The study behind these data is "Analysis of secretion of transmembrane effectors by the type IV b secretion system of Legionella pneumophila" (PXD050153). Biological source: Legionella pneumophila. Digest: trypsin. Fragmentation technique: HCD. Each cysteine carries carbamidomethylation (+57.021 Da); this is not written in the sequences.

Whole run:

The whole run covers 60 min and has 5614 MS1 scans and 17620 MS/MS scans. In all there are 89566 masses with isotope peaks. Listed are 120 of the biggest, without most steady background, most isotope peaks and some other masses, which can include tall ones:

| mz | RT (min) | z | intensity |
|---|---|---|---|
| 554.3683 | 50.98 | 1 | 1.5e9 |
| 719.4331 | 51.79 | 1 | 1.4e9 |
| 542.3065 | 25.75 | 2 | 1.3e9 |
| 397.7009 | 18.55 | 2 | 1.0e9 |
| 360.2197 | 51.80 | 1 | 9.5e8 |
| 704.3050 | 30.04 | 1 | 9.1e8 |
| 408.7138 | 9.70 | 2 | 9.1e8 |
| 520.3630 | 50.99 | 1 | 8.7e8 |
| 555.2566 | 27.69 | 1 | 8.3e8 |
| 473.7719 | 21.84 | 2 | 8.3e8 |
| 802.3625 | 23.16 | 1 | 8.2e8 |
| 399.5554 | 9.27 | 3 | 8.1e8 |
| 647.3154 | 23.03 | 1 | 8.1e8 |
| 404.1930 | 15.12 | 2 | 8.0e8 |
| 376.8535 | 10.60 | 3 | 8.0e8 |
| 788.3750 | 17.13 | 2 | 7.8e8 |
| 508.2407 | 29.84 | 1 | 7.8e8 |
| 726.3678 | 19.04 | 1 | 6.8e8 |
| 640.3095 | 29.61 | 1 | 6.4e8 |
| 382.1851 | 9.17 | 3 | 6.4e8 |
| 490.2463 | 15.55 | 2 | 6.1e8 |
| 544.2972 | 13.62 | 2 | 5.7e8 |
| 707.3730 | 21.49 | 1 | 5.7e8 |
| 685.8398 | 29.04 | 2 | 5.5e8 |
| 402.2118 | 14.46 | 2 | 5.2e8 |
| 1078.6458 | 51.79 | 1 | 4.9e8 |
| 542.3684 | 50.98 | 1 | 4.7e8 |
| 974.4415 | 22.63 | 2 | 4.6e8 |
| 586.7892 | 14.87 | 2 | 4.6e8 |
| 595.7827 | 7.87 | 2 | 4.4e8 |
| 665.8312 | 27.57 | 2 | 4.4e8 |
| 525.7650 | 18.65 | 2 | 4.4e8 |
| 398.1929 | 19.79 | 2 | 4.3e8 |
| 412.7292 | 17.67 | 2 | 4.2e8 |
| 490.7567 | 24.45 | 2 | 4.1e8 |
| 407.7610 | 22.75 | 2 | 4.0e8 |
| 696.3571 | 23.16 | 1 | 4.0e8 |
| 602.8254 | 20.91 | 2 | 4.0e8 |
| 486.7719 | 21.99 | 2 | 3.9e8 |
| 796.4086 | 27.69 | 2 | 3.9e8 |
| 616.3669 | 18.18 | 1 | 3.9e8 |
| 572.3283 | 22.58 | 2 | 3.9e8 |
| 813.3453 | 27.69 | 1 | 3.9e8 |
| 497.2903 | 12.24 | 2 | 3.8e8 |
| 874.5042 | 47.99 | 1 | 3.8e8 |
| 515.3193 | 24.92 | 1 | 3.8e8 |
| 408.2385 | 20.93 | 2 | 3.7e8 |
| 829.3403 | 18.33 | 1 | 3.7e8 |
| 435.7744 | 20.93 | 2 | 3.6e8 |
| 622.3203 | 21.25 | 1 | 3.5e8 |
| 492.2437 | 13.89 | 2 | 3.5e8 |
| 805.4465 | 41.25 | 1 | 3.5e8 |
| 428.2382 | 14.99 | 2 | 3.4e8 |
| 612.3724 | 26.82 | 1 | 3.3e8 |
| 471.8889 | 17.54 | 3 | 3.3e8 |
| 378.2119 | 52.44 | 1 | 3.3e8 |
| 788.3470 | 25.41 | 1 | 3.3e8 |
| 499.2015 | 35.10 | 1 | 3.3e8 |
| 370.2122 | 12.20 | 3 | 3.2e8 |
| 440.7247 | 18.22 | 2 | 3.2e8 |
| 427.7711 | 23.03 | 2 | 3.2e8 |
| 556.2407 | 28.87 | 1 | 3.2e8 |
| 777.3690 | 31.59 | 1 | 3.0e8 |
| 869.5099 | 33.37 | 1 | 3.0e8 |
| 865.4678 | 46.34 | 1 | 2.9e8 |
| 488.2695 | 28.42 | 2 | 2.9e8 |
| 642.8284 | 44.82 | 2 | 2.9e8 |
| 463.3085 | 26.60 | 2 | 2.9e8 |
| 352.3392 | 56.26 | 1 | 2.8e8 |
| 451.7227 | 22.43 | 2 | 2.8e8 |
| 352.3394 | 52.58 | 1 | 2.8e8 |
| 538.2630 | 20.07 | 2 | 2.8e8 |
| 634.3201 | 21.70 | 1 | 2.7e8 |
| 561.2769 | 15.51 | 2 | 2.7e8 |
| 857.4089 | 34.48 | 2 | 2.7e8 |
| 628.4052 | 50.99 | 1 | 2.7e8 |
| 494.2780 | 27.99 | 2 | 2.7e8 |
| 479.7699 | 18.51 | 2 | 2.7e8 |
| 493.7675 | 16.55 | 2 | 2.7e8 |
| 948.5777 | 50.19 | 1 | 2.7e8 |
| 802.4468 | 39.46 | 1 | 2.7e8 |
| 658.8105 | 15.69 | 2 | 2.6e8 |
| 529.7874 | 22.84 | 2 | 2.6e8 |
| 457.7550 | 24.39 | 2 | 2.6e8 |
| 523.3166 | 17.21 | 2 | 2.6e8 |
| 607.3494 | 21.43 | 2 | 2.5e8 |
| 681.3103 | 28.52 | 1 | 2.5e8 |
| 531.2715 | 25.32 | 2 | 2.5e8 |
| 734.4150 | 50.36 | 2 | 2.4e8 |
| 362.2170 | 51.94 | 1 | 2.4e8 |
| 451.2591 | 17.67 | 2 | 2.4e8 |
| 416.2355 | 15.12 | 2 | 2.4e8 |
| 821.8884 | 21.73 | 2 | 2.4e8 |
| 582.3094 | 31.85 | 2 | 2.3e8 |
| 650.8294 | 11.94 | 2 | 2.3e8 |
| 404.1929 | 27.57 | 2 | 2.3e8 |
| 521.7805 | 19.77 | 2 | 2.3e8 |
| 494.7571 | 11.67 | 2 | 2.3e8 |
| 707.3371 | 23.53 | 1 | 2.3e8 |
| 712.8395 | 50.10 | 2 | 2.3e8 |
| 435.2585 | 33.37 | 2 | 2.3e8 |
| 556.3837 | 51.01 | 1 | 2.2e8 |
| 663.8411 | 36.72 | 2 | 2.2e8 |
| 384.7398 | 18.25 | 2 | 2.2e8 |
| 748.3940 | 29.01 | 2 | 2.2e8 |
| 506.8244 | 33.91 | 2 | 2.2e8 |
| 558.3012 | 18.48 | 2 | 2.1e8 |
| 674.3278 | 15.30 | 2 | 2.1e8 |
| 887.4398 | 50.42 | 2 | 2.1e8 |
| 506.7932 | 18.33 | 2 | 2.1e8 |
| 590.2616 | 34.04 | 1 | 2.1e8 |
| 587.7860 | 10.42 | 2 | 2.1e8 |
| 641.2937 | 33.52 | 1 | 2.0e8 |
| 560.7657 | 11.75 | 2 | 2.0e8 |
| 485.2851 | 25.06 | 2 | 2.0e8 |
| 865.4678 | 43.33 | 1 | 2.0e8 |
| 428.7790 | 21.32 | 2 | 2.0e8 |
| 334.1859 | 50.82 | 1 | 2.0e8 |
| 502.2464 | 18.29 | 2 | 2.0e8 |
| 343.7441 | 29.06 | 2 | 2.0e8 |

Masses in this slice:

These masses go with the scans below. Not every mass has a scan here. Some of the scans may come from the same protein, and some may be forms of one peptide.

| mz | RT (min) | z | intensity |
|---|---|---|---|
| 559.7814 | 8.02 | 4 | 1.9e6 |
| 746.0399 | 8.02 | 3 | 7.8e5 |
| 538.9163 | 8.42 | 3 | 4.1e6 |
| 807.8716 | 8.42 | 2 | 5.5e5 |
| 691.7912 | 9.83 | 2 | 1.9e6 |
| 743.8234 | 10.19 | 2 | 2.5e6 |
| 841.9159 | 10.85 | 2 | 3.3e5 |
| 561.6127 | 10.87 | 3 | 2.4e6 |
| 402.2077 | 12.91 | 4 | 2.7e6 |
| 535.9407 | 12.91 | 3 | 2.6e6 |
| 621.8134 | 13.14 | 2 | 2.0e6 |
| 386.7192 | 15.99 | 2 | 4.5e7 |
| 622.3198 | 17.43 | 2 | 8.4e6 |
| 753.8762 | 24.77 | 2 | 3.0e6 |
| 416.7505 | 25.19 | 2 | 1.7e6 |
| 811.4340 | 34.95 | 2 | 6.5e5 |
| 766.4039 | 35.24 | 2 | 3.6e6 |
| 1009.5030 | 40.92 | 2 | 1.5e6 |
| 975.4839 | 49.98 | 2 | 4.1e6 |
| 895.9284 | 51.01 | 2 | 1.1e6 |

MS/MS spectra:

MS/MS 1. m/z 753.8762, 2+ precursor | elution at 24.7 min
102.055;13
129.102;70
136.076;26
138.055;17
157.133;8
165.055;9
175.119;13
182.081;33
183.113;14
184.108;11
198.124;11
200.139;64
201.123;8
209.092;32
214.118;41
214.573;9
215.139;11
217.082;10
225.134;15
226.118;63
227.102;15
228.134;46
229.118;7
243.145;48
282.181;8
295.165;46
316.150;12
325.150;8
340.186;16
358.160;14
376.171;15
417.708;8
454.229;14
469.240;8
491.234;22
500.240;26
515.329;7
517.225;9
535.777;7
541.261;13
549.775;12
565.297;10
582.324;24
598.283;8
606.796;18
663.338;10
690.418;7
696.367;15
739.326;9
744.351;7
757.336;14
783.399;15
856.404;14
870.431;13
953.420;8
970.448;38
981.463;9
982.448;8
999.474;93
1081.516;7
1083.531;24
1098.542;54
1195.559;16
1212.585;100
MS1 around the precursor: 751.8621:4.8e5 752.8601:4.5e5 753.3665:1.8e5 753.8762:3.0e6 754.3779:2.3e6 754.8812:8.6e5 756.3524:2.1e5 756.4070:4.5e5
Assignment: NKPEINSSEVNIY
Certainty: 0.99
Alternatives: nothing close
Protein: Protein kinase domain containing protein (DI026_09185, A0ABF7PN28)
Ion assignments:
102.055;13 <imm. E>
129.102;70 <?>
136.076;26 <imm. Y>
138.055;17 <?>
157.133;8 <?>
165.055;9 <?>
175.119;13 <?>
182.081;33 <y1>
183.113;14 <?>
184.108;11 <?>
198.124;11 <?>
200.139;64 <internal IN-CO>
201.123;8 <internal EV-CO>
209.092;32 <internal PE-H2O>
214.118;41 <internal VN>
214.573;9 <?>
215.139;11 <?>
217.082;10 <internal SE>
225.134;15 <b2-H2O>
226.118;63 <b2-NH3>
227.102;15 <internal PE>
228.134;46 <internal IN>
229.118;7 <internal EV>
243.145;48 <b2>
282.181;8 <?>
295.165;46 <y2>
316.150;12 <internal SEV>
325.150;8 <?>
340.186;16 <internal PEI>
358.160;14 <?>
376.171;15 <?>
417.708;8 <?>
454.229;14 <internal PEIN>
469.240;8 <b4>
491.234;22 <b9-H2O 2+>
500.240;26 <b9 2+>
515.329;7 <?>
517.225;9 <?>
535.777;7 <?>
541.261;13 <b10-NH3 2+>
549.775;12 <b10 2+>
565.297;10 <b5-NH3>
582.324;24 <b5>
598.283;8 <b11-NH3 2+>
606.796;18 <b11 2+>
663.338;10 <b12 2+>
690.418;7 <?>
696.367;15 <b6>
739.326;9 <?>
744.351;7 <?>
757.336;14 <?>
783.399;15 <b7>
856.404;14 <?>
870.431;13 <b8>
953.420;8 <?>
970.448;38 <?>
981.463;9 <b9-H2O>
982.448;8 <b9-NH3>
999.474;93 <b9>
1081.516;7 <b10-NH3>
1083.531;24 <?>
1098.542;54 <b10>
1195.559;16 <b11-NH3>
1212.585;100 <b11>

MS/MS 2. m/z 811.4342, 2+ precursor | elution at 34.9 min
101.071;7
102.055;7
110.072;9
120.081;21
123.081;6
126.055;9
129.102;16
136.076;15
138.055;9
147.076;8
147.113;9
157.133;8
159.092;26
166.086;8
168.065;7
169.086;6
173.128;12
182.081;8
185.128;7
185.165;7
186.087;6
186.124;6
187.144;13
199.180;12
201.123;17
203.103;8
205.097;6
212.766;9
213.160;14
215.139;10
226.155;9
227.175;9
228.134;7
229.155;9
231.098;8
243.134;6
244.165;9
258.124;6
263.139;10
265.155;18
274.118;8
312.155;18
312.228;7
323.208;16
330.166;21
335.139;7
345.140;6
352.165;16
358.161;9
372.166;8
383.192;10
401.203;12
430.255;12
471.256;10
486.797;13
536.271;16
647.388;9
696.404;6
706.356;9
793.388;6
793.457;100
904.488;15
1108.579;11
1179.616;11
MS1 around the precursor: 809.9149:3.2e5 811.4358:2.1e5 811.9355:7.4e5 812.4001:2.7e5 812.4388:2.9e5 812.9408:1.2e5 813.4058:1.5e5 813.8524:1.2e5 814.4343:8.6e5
Assignment: LSEIAWEPPKPNLQ
Certainty: 0.99
Alternatives: nothing close
Protein: Protein kinase domain containing protein (DI026_09185, A0ABF7PN28)
Ion assignments:
101.071;7 <imm. Q>
102.055;7 <imm. E>
110.072;9 <?>
120.081;21 <?>
123.081;6 <?>
126.055;9 <?>
129.102;16 <?>
136.076;15 <?>
138.055;9 <?>
147.076;8 <y1>
147.113;9 <?>
157.133;8 <?>
159.092;26 <imm. W>
166.086;8 <?>
168.065;7 <?>
169.086;6 <?>
173.128;12 <a2>
182.081;8 <?>
185.128;7 <?>
185.165;7 <?>
186.087;6 <?>
186.124;6 <?>
187.144;13 <?>
199.180;12 <?>
201.123;17 <b2>
203.103;8 <?>
205.097;6 <?>
212.766;9 <?>
213.160;14 <?>
215.139;10 <?>
226.155;9 <?>
227.175;9 <?>
228.134;7 <?>
229.155;9 <?>
231.098;8 <?>
243.134;6 <y2-NH3>
244.165;9 <?>
258.124;6 <?>
263.139;10 <?>
265.155;18 <?>
274.118;8 <?>
312.155;18 <b3-H2O>
312.228;7 <?>
323.208;16 <internal PPK>
330.166;21 <b3>
335.139;7 <?>
345.140;6 <?>
352.165;16 <?>
358.161;9 <?>
372.166;8 <?>
383.192;10 <?>
401.203;12 <internal SEIA>
430.255;12 <?>
471.256;10 <y4>
486.797;13 <?>
536.271;16 <?>
647.388;9 <internal PPKPNL>
696.404;6 <y6>
706.356;9 <?>
793.388;6 <?>
793.457;100 <y7>
904.488;15 <y8-H2O>
1108.579;11 <y9>
1179.616;11 <y10>

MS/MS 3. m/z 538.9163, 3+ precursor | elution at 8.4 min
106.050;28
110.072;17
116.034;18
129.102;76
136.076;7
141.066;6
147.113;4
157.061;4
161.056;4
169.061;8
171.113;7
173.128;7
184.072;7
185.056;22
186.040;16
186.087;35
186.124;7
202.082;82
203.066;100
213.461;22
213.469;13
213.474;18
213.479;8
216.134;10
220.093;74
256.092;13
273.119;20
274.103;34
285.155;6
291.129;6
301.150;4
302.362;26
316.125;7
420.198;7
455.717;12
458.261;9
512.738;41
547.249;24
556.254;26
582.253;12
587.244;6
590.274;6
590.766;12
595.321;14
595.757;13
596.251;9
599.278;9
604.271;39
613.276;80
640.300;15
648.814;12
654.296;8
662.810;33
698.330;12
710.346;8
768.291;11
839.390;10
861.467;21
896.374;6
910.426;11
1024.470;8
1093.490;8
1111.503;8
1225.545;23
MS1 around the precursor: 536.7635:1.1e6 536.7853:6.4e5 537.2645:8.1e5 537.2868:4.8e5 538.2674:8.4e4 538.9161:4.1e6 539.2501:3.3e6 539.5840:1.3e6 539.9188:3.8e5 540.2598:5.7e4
Assignment: KSEIHDEANSNVANS
Certainty: 0.99
Alternatives: nothing close
Protein: Multidrug transporter MdfA (JBJ86_01635, A0AAN5PH85)
Ion assignments:
106.050;28 <y1>
110.072;17 <imm. H>
116.034;18 <?>
129.102;76 <?>
136.076;7 <?>
141.066;6 <?>
147.113;4 <?>
157.061;4 <?>
161.056;4 <?>
169.061;8 <?>
171.113;7 <internal VA>
173.128;7 <?>
184.072;7 <?>
185.056;22 <?>
186.040;16 <?>
186.087;35 <internal AN>
186.124;7 <?>
202.082;82 <y2-H2O>
203.066;100 <y2-NH3>
213.461;22 <?>
213.469;13 <?>
213.474;18 <?>
213.479;8 <?>
216.134;10 <b2>
220.093;74 <y2>
256.092;13 <?>
273.119;20 <y3-H2O>
274.103;34 <y3-NH3>
285.155;6 <internal NVA>
291.129;6 <y3>
301.150;4 <internal SNV>
302.362;26 <?>
316.125;7 <internal NSN>
420.198;7 <b7 2+>
455.717;12 <b8 2+>
458.261;9 <b4>
512.738;41 <b9 2+>
547.249;24 <b10-H2O 2+>
556.254;26 <b10 2+>
582.253;12 <?>
587.244;6 <?>
590.274;6 <?>
590.766;12 <?>
595.321;14 <b5>
595.757;13 <?>
596.251;9 <?>
599.278;9 <?>
604.271;39 <b11-H2O 2+>
613.276;80 <b11 2+>
640.300;15 <?>
648.814;12 <?>
654.296;8 <b12-NH3 2+>
662.810;33 <b12 2+>
698.330;12 <b13 2+>
710.346;8 <b6>
768.291;11 <?>
839.390;10 <b7>
861.467;21 <?>
896.374;6 <?>
910.426;11 <b8>
1024.470;8 <b9>
1093.490;8 <b10-H2O>
1111.503;8 <b10>
1225.545;23 <b11>

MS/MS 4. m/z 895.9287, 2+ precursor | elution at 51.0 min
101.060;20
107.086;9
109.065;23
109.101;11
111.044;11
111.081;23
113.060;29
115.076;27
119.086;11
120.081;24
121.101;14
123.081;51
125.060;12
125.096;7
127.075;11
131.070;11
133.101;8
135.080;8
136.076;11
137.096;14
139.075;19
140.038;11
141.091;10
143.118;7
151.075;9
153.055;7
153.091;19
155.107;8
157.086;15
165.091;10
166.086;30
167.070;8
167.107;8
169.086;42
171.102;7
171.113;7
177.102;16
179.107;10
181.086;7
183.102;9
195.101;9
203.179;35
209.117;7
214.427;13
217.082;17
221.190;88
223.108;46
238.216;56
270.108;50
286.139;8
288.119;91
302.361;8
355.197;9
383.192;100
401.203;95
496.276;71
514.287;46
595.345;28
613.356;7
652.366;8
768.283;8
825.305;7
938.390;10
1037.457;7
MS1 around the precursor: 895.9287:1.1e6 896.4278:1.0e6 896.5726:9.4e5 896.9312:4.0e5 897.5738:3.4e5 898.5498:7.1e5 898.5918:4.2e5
Assignment: unknown

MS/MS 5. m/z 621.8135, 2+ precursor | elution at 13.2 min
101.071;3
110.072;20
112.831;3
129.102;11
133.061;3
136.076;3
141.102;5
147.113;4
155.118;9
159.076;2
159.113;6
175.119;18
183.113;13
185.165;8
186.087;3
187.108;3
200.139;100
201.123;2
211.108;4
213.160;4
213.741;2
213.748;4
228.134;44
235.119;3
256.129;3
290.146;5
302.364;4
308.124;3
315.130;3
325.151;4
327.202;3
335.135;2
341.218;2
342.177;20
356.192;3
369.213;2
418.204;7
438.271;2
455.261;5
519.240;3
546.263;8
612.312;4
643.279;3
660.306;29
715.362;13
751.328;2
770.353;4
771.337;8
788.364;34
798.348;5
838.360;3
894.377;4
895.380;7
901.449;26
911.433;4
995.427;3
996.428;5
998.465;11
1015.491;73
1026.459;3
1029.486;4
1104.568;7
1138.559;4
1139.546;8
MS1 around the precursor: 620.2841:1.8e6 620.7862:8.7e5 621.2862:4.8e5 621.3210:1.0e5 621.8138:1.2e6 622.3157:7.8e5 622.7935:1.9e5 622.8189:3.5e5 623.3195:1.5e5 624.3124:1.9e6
Assignment: NINLQNQQDR
Certainty: 0.99
Alternatives: nothing close
Protein: Dot/Icm T4SS effector LidA (lidA, A0A378K478)
Ion assignments:
101.071;3 <imm. Q>
110.072;20 <?>
112.831;3 <?>
129.102;11 <?>
133.061;3 <?>
136.076;3 <?>
141.102;5 <?>
147.113;4 <?>
155.118;9 <?>
159.076;2 <?>
159.113;6 <?>
175.119;18 <y1>
183.113;13 <?>
185.165;8 <?>
186.087;3 <?>
187.108;3 <?>
200.139;100 <a2>
201.123;2 <?>
211.108;4 <b2-NH3>
213.160;4 <?>
213.741;2 <?>
213.748;4 <?>
228.134;44 <b2>
235.119;3 <?>
256.129;3 <?>
290.146;5 <y2>
302.364;4 <?>
308.124;3 <?>
315.130;3 <?>
325.151;4 <b3-NH3>
327.202;3 <?>
335.135;2 <?>
341.218;2 <internal INL>
342.177;20 <b3>
356.192;3 <internal NLQ>
369.213;2 <?>
418.204;7 <y3>
438.271;2 <?>
455.261;5 <b4>
519.240;3 <?>
546.263;8 <y4>
612.312;4 <?>
643.279;3 <y5-NH3>
660.306;29 <y5>
715.362;13 <?>
751.328;2 <?>
770.353;4 <y6-H2O>
771.337;8 <y6-NH3>
788.364;34 <y6>
798.348;5 <?>
838.360;3 <?>
894.377;4 <?>
895.380;7 <?>
901.449;26 <y7>
911.433;4 <?>
995.427;3 <?>
996.428;5 <?>
998.465;11 <y8-NH3>
1015.491;73 <y8>
1026.459;3 <?>
1029.486;4 <?>
1104.568;7 <?>
1138.559;4 <?>
1139.546;8 <?>
Apparently also in the isolation window: IVNAEPVEGADK [z=2] - 147.113 (y1), 213.160 (b2), 327.202 (b3), 519.240 (y5), 715.362 (y7), 1029.486 (y10)

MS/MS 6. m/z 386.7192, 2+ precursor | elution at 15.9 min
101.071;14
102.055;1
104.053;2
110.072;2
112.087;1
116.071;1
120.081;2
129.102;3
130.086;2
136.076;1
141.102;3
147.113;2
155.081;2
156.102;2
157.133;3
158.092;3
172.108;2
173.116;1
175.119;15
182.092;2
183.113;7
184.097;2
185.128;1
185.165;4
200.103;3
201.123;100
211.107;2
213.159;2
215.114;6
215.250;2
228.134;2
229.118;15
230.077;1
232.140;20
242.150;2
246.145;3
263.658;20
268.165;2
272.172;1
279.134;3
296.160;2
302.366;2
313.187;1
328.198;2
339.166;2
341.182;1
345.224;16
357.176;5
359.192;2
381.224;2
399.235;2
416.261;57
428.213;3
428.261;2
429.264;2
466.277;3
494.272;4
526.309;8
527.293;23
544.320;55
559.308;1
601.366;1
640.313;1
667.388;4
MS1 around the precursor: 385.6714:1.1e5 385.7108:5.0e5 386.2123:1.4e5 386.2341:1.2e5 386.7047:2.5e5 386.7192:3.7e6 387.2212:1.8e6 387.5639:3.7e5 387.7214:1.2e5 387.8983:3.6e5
Assignment: LNEAIGR
Certainty: 0.25
Alternatives: LENAIGR (0.25); something unlisted (0.50)
Ion assignments under the best match:
101.071;14 <?>
102.055;1 <imm. E>
104.053;2 <?>
110.072;2 <?>
112.087;1 <imm. R-NH3>
116.071;1 <?>
120.081;2 <?>
129.102;3 <?>
130.086;2 <?>
136.076;1 <?>
141.102;3 <?>
147.113;2 <?>
155.081;2 <?>
156.102;2 <?>
157.133;3 <?>
158.092;3 <y1-NH3>
172.108;2 <?>
173.116;1 <?>
175.119;15 <y1>
182.092;2 <?>
183.113;7 <?>
184.097;2 <?>
185.128;1 <?>
185.165;4 <?>
200.103;3 <?>
201.123;100 <?>
211.107;2 <b2-NH3>
213.159;2 <?>
215.114;6 <y2-NH3>
215.250;2 <?>
228.134;2 <b2>
229.118;15 <?>
230.077;1 <?>
232.140;20 <y2>
242.150;2 <internal AIG>
246.145;3 <?>
263.658;20 <?>
268.165;2 <?>
272.172;1 <?>
279.134;3 <?>
296.160;2 <?>
302.366;2 <?>
313.187;1 <?>
328.198;2 <y3-NH3>
339.166;2 <b3-H2O>
341.182;1 <?>
345.224;16 <y3>
357.176;5 <b3>
359.192;2 <?>
381.224;2 <?>
399.235;2 <y4-NH3>
416.261;57 <y4>
428.213;3 <b4>
428.261;2 <?>
429.264;2 <?>
466.277;3 <?>
494.272;4 <?>
526.309;8 <?>
527.293;23 <y5-H2O>
544.320;55 <?>
559.308;1 <?>
601.366;1 <?>
640.313;1 <?>
667.388;4 <?>

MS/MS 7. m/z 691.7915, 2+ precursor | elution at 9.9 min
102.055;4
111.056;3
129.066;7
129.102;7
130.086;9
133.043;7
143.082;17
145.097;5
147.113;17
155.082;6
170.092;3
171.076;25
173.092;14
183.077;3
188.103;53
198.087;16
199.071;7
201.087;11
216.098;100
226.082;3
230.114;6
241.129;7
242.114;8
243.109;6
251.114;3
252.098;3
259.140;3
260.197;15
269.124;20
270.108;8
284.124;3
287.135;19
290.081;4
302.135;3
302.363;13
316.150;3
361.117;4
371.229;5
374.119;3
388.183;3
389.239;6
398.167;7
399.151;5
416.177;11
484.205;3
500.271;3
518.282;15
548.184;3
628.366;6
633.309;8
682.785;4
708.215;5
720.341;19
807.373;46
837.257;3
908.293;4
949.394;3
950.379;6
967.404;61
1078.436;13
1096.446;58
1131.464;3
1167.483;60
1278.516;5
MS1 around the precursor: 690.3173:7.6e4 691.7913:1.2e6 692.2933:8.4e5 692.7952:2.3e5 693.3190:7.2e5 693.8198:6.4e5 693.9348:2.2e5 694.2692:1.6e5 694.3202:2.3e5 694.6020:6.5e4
Assignment: NTAECSSDEEIK
Certainty: 0.99
Alternatives: nothing close
Protein: Dot/Icm T4SS effector RavI (ravI, A0AAN5T140)
Ion assignments:
102.055;4 <imm. E>
111.056;3 <?>
129.066;7 <?>
129.102;7 <y1-H2O>
130.086;9 <y1-NH3>
133.043;7 <imm. C(cam)>
143.082;17 <?>
145.097;5 <internal TA-CO>
147.113;17 <y1>
155.082;6 <internal TA-H2O>
170.092;3 <?>
171.076;25 <?>
173.092;14 <internal TA>
183.077;3 <internal AE-H2O>
188.103;53 <a2>
198.087;16 <b2-H2O>
199.071;7 <b2-NH3>
201.087;11 <internal AE>
216.098;100 <b2>
226.082;3 <?>
230.114;6 <?>
241.129;7 <?>
242.114;8 <?>
243.109;6 <?>
251.114;3 <?>
252.098;3 <?>
259.140;3 <a3>
260.197;15 <y2>
269.124;20 <b3-H2O>
270.108;8 <b3-NH3>
284.124;3 <internal TAE-H2O>
287.135;19 <b3>
290.081;4 <internal EC>
302.135;3 <internal TAE>
302.363;13 <?>
316.150;3 <?>
361.117;4 <internal AEC>
371.229;5 <y3-H2O>
374.119;3 <internal DEE>
388.183;3 <a4>
389.239;6 <y3>
398.167;7 <b4-H2O>
399.151;5 <b4-NH3>
416.177;11 <b4>
484.205;3 <y8 2+>
500.271;3 <y4-H2O>
518.282;15 <y4>
548.184;3 <?>
628.366;6 <?>
633.309;8 <y5>
682.785;4 <parent-H2O 2+>
708.215;5 <?>
720.341;19 <y6>
807.373;46 <y7>
837.257;3 <?>
908.293;4 <?>
949.394;3 <y8-H2O>
950.379;6 <y8-NH3>
967.404;61 <y8>
1078.436;13 <y9-H2O>
1096.446;58 <y9>
1131.464;3 <?>
1167.483;60 <y10>
1278.516;5 <?>

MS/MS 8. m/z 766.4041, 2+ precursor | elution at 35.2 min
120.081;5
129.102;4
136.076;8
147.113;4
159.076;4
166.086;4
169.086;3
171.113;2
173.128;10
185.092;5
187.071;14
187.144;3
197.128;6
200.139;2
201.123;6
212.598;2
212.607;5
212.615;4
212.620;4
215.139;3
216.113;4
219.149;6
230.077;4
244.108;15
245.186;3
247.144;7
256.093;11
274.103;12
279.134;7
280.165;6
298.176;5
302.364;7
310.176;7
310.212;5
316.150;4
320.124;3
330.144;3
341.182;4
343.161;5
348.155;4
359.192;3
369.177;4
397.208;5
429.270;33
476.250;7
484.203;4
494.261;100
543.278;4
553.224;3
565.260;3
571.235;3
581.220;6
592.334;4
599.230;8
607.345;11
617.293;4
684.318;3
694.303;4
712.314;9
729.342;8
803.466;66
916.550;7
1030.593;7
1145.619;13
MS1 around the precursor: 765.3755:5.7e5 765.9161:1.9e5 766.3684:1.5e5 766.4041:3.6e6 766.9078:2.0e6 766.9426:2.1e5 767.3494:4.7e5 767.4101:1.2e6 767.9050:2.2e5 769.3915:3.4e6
Assignment: GESIDNLPVIPSYK
Certainty: 0.99
Alternatives: nothing close
Protein: Protein kinase domain containing protein (DI026_09185, A0ABF7PN28)
Ion assignments:
120.081;5 <?>
129.102;4 <y1-H2O>
136.076;8 <imm. Y>
147.113;4 <y1>
159.076;4 <a2>
166.086;4 <?>
169.086;3 <?>
171.113;2 <?>
173.128;10 <internal SI-CO>
185.092;5 <internal PS>
187.071;14 <b2>
187.144;3 <?>
197.128;6 <internal PV>
200.139;2 <?>
201.123;6 <internal SI>
212.598;2 <?>
212.607;5 <?>
212.615;4 <?>
212.620;4 <?>
215.139;3 <?>
216.113;4 <?>
219.149;6 <?>
230.077;4 <internal DN>
244.108;15 <?>
245.186;3 <?>
247.144;7 <?>
256.093;11 <b3-H2O>
274.103;12 <b3>
279.134;7 <?>
280.165;6 <internal IPS-H2O>
298.176;5 <internal IPS>
302.364;7 <?>
310.176;7 <y2>
310.212;5 <internal LPV>
316.150;4 <internal SID>
320.124;3 <?>
330.144;3 <internal PSY-H2O>
341.182;4 <?>
343.161;5 <internal IDN>
348.155;4 <internal PSY>
359.192;3 <?>
369.177;4 <b4-H2O>
397.208;5 <y3>
429.270;33 <?>
476.250;7 <y4-H2O>
484.203;4 <b5-H2O>
494.261;100 <y4>
543.278;4 <?>
553.224;3 <?>
565.260;3 <?>
571.235;3 <?>
581.220;6 <?>
592.334;4 <?>
599.230;8 <b6-NH3>
607.345;11 <y5>
617.293;4 <?>
684.318;3 <?>
694.303;4 <?>
712.314;9 <b7-NH3>
729.342;8 <b7>
803.466;66 <y7>
916.550;7 <y8>
1030.593;7 <y9>
1145.619;13 <y10>

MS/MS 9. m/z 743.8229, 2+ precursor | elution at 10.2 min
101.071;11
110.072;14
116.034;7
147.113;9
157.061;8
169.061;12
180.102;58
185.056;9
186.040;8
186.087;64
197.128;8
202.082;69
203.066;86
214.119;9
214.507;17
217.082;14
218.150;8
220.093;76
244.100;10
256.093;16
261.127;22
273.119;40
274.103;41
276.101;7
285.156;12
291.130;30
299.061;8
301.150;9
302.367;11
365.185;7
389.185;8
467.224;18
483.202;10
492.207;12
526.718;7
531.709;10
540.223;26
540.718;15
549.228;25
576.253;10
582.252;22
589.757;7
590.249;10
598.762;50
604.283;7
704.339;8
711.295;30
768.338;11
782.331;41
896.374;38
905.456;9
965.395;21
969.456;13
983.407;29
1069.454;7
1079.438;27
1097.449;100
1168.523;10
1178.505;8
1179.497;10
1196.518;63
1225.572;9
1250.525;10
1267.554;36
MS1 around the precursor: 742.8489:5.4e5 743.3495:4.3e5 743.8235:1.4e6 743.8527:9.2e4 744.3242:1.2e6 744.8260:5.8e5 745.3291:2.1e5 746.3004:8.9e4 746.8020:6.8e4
Against scan 3, this peptide measures about 128.10 Da lighter. Recurring here: scan 3's y2 and y3. Moved by the same mass: that scan's b5 to 467.224 (b4 here), b6 to 582.252 (b5 here), b7 to 711.295 (b6 here), b8 to 782.331 (b7 here), b9 to 896.374 (b8 here).
Assignment: SEIHDEANSNVANS
Certainty: 0.99
Alternatives: nothing close
Protein: Multidrug transporter MdfA (JBJ86_01635, A0AAN5PH85)
Ion assignments:
101.071;11 <?>
110.072;14 <imm. H>
116.034;7 <?>
147.113;9 <?>
157.061;8 <?>
169.061;12 <?>
180.102;58 <?>
185.056;9 <?>
186.040;8 <?>
186.087;64 <internal AN>
197.128;8 <?>
202.082;69 <y2-H2O>
203.066;86 <y2-NH3>
214.119;9 <internal NV>
214.507;17 <?>
217.082;14 <b2>
218.150;8 <?>
220.093;76 <y2>
244.100;10 <?>
256.093;16 <?>
261.127;22 <?>
273.119;40 <y3-H2O>
274.103;41 <y3-NH3>
276.101;7 <?>
285.156;12 <internal NVA>
291.130;30 <y3>
299.061;8 <?>
301.150;9 <internal SNV>
302.367;11 <?>
365.185;7 <?>
389.185;8 <?>
467.224;18 <b4>
483.202;10 <b9-H2O 2+>
492.207;12 <b9 2+>
526.718;7 <?>
531.709;10 <?>
540.223;26 <b10-H2O 2+>
540.718;15 <b10-NH3 2+>
549.228;25 <b10 2+>
576.253;10 <?>
582.252;22 <b5>
589.757;7 <b11-H2O 2+>
590.249;10 <b11-NH3 2+>
598.762;50 <b11 2+>
604.283;7 <?>
704.339;8 <?>
711.295;30 <b6>
768.338;11 <?>
782.331;41 <b7>
896.374;38 <b8>
905.456;9 <?>
965.395;21 <b9-H2O>
969.456;13 <?>
983.407;29 <b9>
1069.454;7 <a10>
1079.438;27 <b10-H2O>
1097.449;100 <b10>
1168.523;10 <a11>
1178.505;8 <b11-H2O>
1179.497;10 <b11-NH3>
1196.518;63 <b11>
1225.572;9 <?>
1250.525;10 <b12-NH3>
1267.554;36 <b12>

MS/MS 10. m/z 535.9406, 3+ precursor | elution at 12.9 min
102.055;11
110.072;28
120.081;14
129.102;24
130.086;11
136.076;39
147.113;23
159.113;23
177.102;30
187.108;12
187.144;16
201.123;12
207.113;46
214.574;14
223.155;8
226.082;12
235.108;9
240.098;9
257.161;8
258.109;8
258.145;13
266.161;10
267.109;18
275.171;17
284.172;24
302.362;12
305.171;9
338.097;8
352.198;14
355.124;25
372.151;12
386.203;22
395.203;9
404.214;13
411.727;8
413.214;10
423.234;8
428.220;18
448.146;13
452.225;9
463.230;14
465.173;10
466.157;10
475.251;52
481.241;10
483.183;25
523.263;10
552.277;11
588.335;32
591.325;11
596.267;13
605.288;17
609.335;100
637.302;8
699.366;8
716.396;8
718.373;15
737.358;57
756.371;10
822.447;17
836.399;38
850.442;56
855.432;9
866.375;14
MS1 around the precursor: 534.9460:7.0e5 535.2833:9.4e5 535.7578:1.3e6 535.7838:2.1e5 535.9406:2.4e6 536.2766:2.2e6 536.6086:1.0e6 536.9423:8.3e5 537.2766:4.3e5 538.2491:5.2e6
Assignment: SVVHEAGGLM(ox)PVEHK
Certainty: 0.99
Alternatives: nothing close
Protein: HlyC/CorC family transporter (corB, A0A378K7J7)
Ion assignments:
102.055;11 <imm. E>
110.072;28 <imm. H>
120.081;14 <?>
129.102;24 <y1-H2O>
130.086;11 <y1-NH3>
136.076;39 <?>
147.113;23 <y1>
159.113;23 <a2>
177.102;30 <?>
187.108;12 <b2>
187.144;16 <?>
201.123;12 <?>
207.113;46 <y3 2+>
214.574;14 <?>
223.155;8 <?>
226.082;12 <?>
235.108;9 <?>
240.098;9 <internal EAG-H2O>
257.161;8 <?>
258.109;8 <internal EAG>
258.145;13 <?>
266.161;10 <y2-H2O>
267.109;18 <?>
275.171;17 <?>
284.172;24 <y2>
302.362;12 <?>
305.171;9 <y5 2+>
338.097;8 <?>
352.198;14 <?>
355.124;25 <?>
372.151;12 <?>
386.203;22 <?>
395.203;9 <y3-H2O>
404.214;13 <?>
411.727;8 <?>
413.214;10 <y3>
423.234;8 <b4>
428.220;18 <?>
448.146;13 <?>
452.225;9 <?>
463.230;14 <internal PVEH>
465.173;10 <?>
466.157;10 <?>
475.251;52 <?>
481.241;10 <?>
483.183;25 <?>
523.263;10 <?>
552.277;11 <b5>
588.335;32 <?>
591.325;11 <y5-H2O>
596.267;13 <?>
605.288;17 <?>
609.335;100 <y5>
637.302;8 <?>
699.366;8 <?>
716.396;8 <?>
718.373;15 <?>
737.358;57 <b8>
756.371;10 <y6>
822.447;17 <a9>
836.399;38 <?>
850.442;56 <b9>
855.432;9 <?>
866.375;14 <?>
Apparently also in the isolation window: GFNDNAYNR [z=2] - 452.225 (y3), 523.263 (y4), 637.302 (y5), 866.375 (y7)

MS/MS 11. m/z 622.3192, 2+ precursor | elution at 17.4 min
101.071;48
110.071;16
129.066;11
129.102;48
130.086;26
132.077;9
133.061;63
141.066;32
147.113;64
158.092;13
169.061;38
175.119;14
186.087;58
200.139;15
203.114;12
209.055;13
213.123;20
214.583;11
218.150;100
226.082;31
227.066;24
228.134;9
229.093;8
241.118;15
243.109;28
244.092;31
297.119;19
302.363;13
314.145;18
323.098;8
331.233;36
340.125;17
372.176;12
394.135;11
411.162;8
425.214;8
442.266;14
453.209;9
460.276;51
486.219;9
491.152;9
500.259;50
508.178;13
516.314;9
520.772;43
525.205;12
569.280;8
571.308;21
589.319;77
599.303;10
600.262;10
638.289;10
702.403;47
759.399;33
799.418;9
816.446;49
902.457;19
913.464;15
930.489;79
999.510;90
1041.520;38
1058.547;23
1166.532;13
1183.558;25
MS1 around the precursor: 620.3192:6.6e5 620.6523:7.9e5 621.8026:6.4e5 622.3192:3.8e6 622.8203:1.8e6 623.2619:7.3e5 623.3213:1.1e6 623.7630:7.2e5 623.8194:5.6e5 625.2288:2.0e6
Assignment: ANQNNLEEIAK
Certainty: 0.99
Alternatives: nothing close
Protein: Protein kinase domain containing protein (DI026_09185, A0ABF7PN28)
Ion assignments:
101.071;48 <imm. Q>
110.071;16 <?>
129.066;11 <?>
129.102;48 <y1-H2O>
130.086;26 <y1-NH3>
132.077;9 <?>
133.061;63 <?>
141.066;32 <?>
147.113;64 <y1>
158.092;13 <a2>
169.061;38 <b2-NH3>
175.119;14 <?>
186.087;58 <b2>
200.139;15 <y2-H2O>
203.114;12 <?>
209.055;13 <?>
213.123;20 <?>
214.583;11 <?>
218.150;100 <y2>
226.082;31 <?>
227.066;24 <?>
228.134;9 <internal NL>
229.093;8 <internal NN>
241.118;15 <?>
243.109;28 <internal NQ>
244.092;31 <?>
297.119;19 <b3-NH3>
302.363;13 <?>
314.145;18 <b3>
323.098;8 <?>
331.233;36 <y3>
340.125;17 <?>
372.176;12 <internal LEE>
394.135;11 <?>
411.162;8 <b4-NH3>
425.214;8 <?>
442.266;14 <y4-H2O>
453.209;9 <?>
460.276;51 <y4>
486.219;9 <internal NLEE>
491.152;9 <?>
500.259;50 <?>
508.178;13 <?>
516.314;9 <?>
520.772;43 <y9-H2O 2+>
525.205;12 <b5-NH3>
569.280;8 <?>
571.308;21 <y5-H2O>
589.319;77 <y5>
599.303;10 <?>
600.262;10 <?>
638.289;10 <b6-NH3>
702.403;47 <y6>
759.399;33 <?>
799.418;9 <y7-NH3>
816.446;49 <y7>
902.457;19 <?>
913.464;15 <y8-NH3>
930.489;79 <y8>
999.510;90 <?>
1041.520;38 <y9-NH3>
1058.547;23 <y9>
1166.532;13 <?>
1183.558;25 <?>

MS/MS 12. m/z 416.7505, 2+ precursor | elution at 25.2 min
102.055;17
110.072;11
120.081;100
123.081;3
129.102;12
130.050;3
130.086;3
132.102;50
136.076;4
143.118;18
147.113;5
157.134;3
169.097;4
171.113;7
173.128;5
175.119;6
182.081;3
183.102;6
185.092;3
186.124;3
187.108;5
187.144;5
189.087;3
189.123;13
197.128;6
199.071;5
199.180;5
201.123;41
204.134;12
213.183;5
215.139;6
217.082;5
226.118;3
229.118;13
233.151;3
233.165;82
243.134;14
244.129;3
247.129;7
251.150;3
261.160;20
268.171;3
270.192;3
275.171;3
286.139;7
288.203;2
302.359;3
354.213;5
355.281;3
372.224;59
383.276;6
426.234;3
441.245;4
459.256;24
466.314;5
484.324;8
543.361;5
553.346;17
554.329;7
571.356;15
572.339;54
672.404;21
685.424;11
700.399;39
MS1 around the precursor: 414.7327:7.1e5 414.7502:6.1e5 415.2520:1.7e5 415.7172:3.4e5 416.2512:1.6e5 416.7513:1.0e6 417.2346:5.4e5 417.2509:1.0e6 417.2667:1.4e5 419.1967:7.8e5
Assignment: FLLSPAGK
Certainty: 0.99
Alternatives: nothing close
Protein: Dot/Icm T4SS effector LidA (lidA, A0A378K478)
Ion assignments:
102.055;17 <?>
110.072;11 <?>
120.081;100 <imm. F>
123.081;3 <?>
129.102;12 <y1-H2O>
130.050;3 <?>
130.086;3 <y1-NH3>
132.102;50 <?>
136.076;4 <?>
143.118;18 <?>
147.113;5 <y1>
157.134;3 <?>
169.097;4 <internal PA>
171.113;7 <?>
173.128;5 <internal LS-CO>
175.119;6 <?>
182.081;3 <?>
183.102;6 <?>
185.092;3 <internal SP>
186.124;3 <y2-H2O>
187.108;5 <y2-NH3>
187.144;5 <?>
189.087;3 <?>
189.123;13 <?>
197.128;6 <?>
199.071;5 <?>
199.180;5 <?>
201.123;41 <internal LS>
204.134;12 <y2>
213.183;5 <?>
215.139;6 <?>
217.082;5 <?>
226.118;3 <internal PAG>
229.118;13 <?>
233.151;3 <?>
233.165;82 <a2>
243.134;14 <?>
244.129;3 <?>
247.129;7 <?>
251.150;3 <?>
261.160;20 <b2>
268.171;3 <?>
270.192;3 <?>
275.171;3 <y3>
286.139;7 <?>
288.203;2 <?>
302.359;3 <?>
354.213;5 <y4-H2O>
355.281;3 <?>
372.224;59 <y4>
383.276;6 <?>
426.234;3 <?>
441.245;4 <y5-H2O>
459.256;24 <y5>
466.314;5 <?>
484.324;8 <?>
543.361;5 <?>
553.346;17 <?>
554.329;7 <y6-H2O>
571.356;15 <?>
572.339;54 <y6>
672.404;21 <?>
685.424;11 <y7>
700.399;39 <?>

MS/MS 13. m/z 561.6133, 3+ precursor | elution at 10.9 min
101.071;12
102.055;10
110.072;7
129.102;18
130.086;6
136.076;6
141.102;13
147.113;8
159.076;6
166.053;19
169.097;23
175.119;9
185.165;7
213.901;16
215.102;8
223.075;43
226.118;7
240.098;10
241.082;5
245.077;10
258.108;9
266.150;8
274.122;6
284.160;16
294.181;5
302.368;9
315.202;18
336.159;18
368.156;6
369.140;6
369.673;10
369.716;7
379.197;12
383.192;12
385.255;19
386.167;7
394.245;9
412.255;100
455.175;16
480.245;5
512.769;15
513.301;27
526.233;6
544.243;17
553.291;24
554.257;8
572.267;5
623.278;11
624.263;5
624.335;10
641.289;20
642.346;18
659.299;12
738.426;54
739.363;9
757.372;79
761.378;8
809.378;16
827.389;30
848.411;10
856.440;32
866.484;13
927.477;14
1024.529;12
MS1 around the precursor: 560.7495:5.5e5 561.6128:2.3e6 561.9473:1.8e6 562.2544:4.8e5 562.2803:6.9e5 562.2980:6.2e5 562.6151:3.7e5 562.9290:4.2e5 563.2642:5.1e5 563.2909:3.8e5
Assignment: EKENASPAVDETPPAK
Certainty: 0.99
Alternatives: nothing close
Protein: Protein kinase domain containing protein (DI026_09185, A0ABF7PN28)
Ion assignments:
101.071;12 <?>
102.055;10 <a1>
110.072;7 <?>
129.102;18 <y1-H2O>
130.086;6 <y1-NH3>
136.076;6 <?>
141.102;13 <internal PA-CO>
147.113;8 <y1>
159.076;6 <internal AS>
166.053;19 <?>
169.097;23 <internal PA>
175.119;9 <?>
185.165;7 <?>
213.901;16 <?>
215.102;8 <internal VD>
223.075;43 <?>
226.118;7 <?>
240.098;10 <?>
241.082;5 <?>
245.077;10 <internal DE>
258.108;9 <?>
266.150;8 <internal PPA>
274.122;6 <?>
284.160;16 <?>
294.181;5 <?>
302.368;9 <?>
315.202;18 <y3>
336.159;18 <?>
368.156;6 <?>
369.140;6 <?>
369.673;10 <b7-H2O 2+>
369.716;7 <?>
379.197;12 <?>
383.192;12 <internal PAVD>
385.255;19 <?>
386.167;7 <?>
394.245;9 <y4-H2O>
412.255;100 <y4>
455.175;16 <?>
480.245;5 <?>
512.769;15 <y10 2+>
513.301;27 <y5>
526.233;6 <?>
544.243;17 <?>
553.291;24 <?>
554.257;8 <b5-H2O>
572.267;5 <b5>
623.278;11 <?>
624.263;5 <?>
624.335;10 <y6-H2O>
641.289;20 <b6-H2O>
642.346;18 <y6>
659.299;12 <b6>
738.426;54 <?>
739.363;9 <y7-H2O>
757.372;79 <y7>
761.378;8 <?>
809.378;16 <b8-H2O>
827.389;30 <b8>
848.411;10 <?>
856.440;32 <y8>
866.484;13 <?>
927.477;14 <y9>
1024.529;12 <y10>

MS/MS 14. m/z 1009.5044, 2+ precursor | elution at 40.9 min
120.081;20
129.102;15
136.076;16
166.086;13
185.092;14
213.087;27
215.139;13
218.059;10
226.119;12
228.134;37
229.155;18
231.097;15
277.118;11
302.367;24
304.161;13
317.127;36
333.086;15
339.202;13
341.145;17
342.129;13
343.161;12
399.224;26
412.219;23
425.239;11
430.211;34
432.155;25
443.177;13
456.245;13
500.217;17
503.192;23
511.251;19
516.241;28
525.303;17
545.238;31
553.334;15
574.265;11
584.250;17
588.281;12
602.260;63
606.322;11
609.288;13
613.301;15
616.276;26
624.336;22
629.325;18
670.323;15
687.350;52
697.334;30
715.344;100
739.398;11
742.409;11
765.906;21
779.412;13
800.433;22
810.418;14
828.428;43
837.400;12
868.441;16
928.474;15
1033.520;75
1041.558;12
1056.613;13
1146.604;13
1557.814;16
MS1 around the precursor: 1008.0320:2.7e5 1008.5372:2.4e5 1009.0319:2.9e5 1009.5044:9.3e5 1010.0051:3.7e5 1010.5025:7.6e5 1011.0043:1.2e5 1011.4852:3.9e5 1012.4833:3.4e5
Assignment: ETETPSVQIPVDLKGEEF
Certainty: 0.90
Alternatives: nothing close
Protein: Protein kinase domain containing protein (DI026_09185, A0ABF7PN28)
Ion assignments:
120.081;20 <imm. F>
129.102;15 <?>
136.076;16 <?>
166.086;13 <y1>
185.092;14 <?>
213.087;27 <b2-H2O>
215.139;13 <?>
218.059;10 <?>
226.119;12 <?>
228.134;37 <?>
229.155;18 <?>
231.097;15 <b2>
277.118;11 <y2-H2O>
302.367;24 <?>
304.161;13 <?>
317.127;36 <?>
333.086;15 <?>
339.202;13 <?>
341.145;17 <?>
342.129;13 <b3-H2O>
343.161;12 <?>
399.224;26 <?>
412.219;23 <?>
425.239;11 <?>
430.211;34 <?>
432.155;25 <?>
443.177;13 <b4-H2O>
456.245;13 <?>
500.217;17 <?>
503.192;23 <?>
511.251;19 <?>
516.241;28 <?>
525.303;17 <?>
545.238;31 <?>
553.334;15 <?>
574.265;11 <?>
584.250;17 <?>
588.281;12 <?>
602.260;63 <?>
606.322;11 <?>
609.288;13 <y5>
613.301;15 <?>
616.276;26 <?>
624.336;22 <?>
629.325;18 <y11-NH3 2+>
670.323;15 <?>
687.350;52 <?>
697.334;30 <?>
715.344;100 <?>
739.398;11 <?>
742.409;11 <?>
765.906;21 <?>
779.412;13 <y14 2+>
800.433;22 <?>
810.418;14 <?>
828.428;43 <?>
837.400;12 <y7>
868.441;16 <?>
928.474;15 <?>
1033.520;75 <y9>
1041.558;12 <?>
1056.613;13 <?>
1146.604;13 <y10>
1557.814;16 <y14>

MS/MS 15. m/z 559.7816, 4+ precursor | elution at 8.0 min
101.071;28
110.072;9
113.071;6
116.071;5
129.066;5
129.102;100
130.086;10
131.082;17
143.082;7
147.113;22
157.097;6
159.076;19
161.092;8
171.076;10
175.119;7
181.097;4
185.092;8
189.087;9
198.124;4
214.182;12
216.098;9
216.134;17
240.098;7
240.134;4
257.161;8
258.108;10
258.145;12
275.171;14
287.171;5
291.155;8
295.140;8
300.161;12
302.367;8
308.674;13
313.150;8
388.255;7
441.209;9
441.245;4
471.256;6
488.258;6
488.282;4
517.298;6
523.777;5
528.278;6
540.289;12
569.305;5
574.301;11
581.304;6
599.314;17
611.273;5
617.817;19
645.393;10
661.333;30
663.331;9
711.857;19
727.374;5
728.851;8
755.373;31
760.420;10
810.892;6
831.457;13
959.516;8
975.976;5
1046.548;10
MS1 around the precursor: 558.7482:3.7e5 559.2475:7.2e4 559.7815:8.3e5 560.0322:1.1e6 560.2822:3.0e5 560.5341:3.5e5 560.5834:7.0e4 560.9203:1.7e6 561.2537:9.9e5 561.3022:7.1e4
Assignment: ASKPSQQSTSSTSQADKEIQK
Certainty: 0.99
Alternatives: nothing close
Protein: Dot/Icm T4SS effector LidA (lidA, A0A378K478)
Ion assignments:
101.071;28 <imm. Q>
110.072;9 <?>
113.071;6 <?>
116.071;5 <?>
129.066;5 <?>
129.102;100 <y1-H2O>
130.086;10 <y1-NH3>
131.082;17 <a2>
143.082;7 <?>
147.113;22 <y1>
157.097;6 <internal PS-CO>
159.076;19 <b2>
161.092;8 <internal ST-CO>
171.076;10 <internal ST-H2O>
175.119;7 <?>
181.097;4 <?>
185.092;8 <internal PS>
189.087;9 <internal ST>
198.124;4 <internal SK-H2O>
214.182;12 <?>
216.098;9 <internal SQ>
216.134;17 <internal SK>
240.098;7 <?>
240.134;4 <?>
257.161;8 <y2-H2O>
258.108;10 <?>
258.145;12 <y2-NH3>
275.171;14 <y2>
287.171;5 <b3>
291.155;8 <b6-H2O 2+>
295.140;8 <internal PSQ-H2O>
300.161;12 <b6 2+>
302.367;8 <?>
308.674;13 <?>
313.150;8 <internal PSQ>
388.255;7 <y3>
441.209;9 <internal PSQQ>
441.245;4 <internal KPSQ>
471.256;6 <b5>
488.258;6 <?>
488.282;4 <?>
517.298;6 <y4>
523.777;5 <y9 2+>
528.278;6 <?>
540.289;12 <?>
569.305;5 <?>
574.301;11 <y10 2+>
581.304;6 <b6-H2O>
599.314;17 <b6>
611.273;5 <?>
617.817;19 <y11 2+>
645.393;10 <y5>
661.333;30 <y12 2+>
663.331;9 <?>
711.857;19 <y13 2+>
727.374;5 <b7>
728.851;8 <?>
755.373;31 <y14 2+>
760.420;10 <y6>
810.892;6 <y15-NH3 2+>
831.457;13 <y7>
959.516;8 <y8>
975.976;5 <?>
1046.548;10 <y9>

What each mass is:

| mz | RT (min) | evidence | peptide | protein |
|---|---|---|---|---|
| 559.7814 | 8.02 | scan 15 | ASKPSQQSTSSTSQADKEIQK | lidA |
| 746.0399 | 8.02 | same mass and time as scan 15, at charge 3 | ASKPSQQSTSSTSQADKEIQK | lidA |
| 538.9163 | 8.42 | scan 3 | KSEIHDEANSNVANS | Multidrug transporter MdfA (A0AAN5PH85) |
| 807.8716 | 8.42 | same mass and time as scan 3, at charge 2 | KSEIHDEANSNVANS | Multidrug transporter MdfA (A0AAN5PH85) |
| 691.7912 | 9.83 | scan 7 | NTAECSSDEEIK | ravI |
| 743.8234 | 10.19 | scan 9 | SEIHDEANSNVANS | Multidrug transporter MdfA (A0AAN5PH85) |
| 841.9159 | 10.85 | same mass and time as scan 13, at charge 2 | EKENASPAVDETPPAK | Protein kinase domain containing protein (A0ABF7PN28) |
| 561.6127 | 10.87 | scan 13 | EKENASPAVDETPPAK | Protein kinase domain containing protein (A0ABF7PN28) |
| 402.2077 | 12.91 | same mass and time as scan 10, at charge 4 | SVVHEAGGLM(ox)PVEHK | corB |
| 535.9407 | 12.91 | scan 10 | SVVHEAGGLM(ox)PVEHK | corB |
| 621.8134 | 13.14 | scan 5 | NINLQNQQDR | lidA |
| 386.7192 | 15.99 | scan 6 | LNEAIGR (only a guess) | - |
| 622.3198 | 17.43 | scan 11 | ANQNNLEEIAK | Protein kinase domain containing protein (A0ABF7PN28) |
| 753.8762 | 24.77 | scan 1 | NKPEINSSEVNIY | Protein kinase domain containing protein (A0ABF7PN28) |
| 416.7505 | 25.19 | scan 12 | FLLSPAGK | lidA |
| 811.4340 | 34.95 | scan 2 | LSEIAWEPPKPNLQ | Protein kinase domain containing protein (A0ABF7PN28) |
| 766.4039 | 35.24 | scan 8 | GESIDNLPVIPSYK | Protein kinase domain containing protein (A0ABF7PN28) |
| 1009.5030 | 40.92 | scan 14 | ETETPSVQIPVDLKGEEF | Protein kinase domain containing protein (A0ABF7PN28) |
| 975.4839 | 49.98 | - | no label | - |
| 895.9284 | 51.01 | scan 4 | no label | - |

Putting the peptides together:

- Scans 1, 2, 8, 11, 13 and 14: 6 peptides of Protein kinase domain containing protein (DI026_09185, A0ABF7PN28). These scans cover residues 95-107, 169-182, 260-270, 707-724, 870-885 and 917-930 of its 930 residues.
- Scans 3 and 9: 2 peptides of Multidrug transporter MdfA (JBJ86_01635, A0AAN5PH85). These scans cover residues 412-426 of its 426 residues.
- Scans 5, 12 and 15: 3 peptides of Dot/Icm T4SS effector LidA (lidA, A0A378K478). These scans cover residues 102-109, 124-133 and 180-200 of its 735 residues.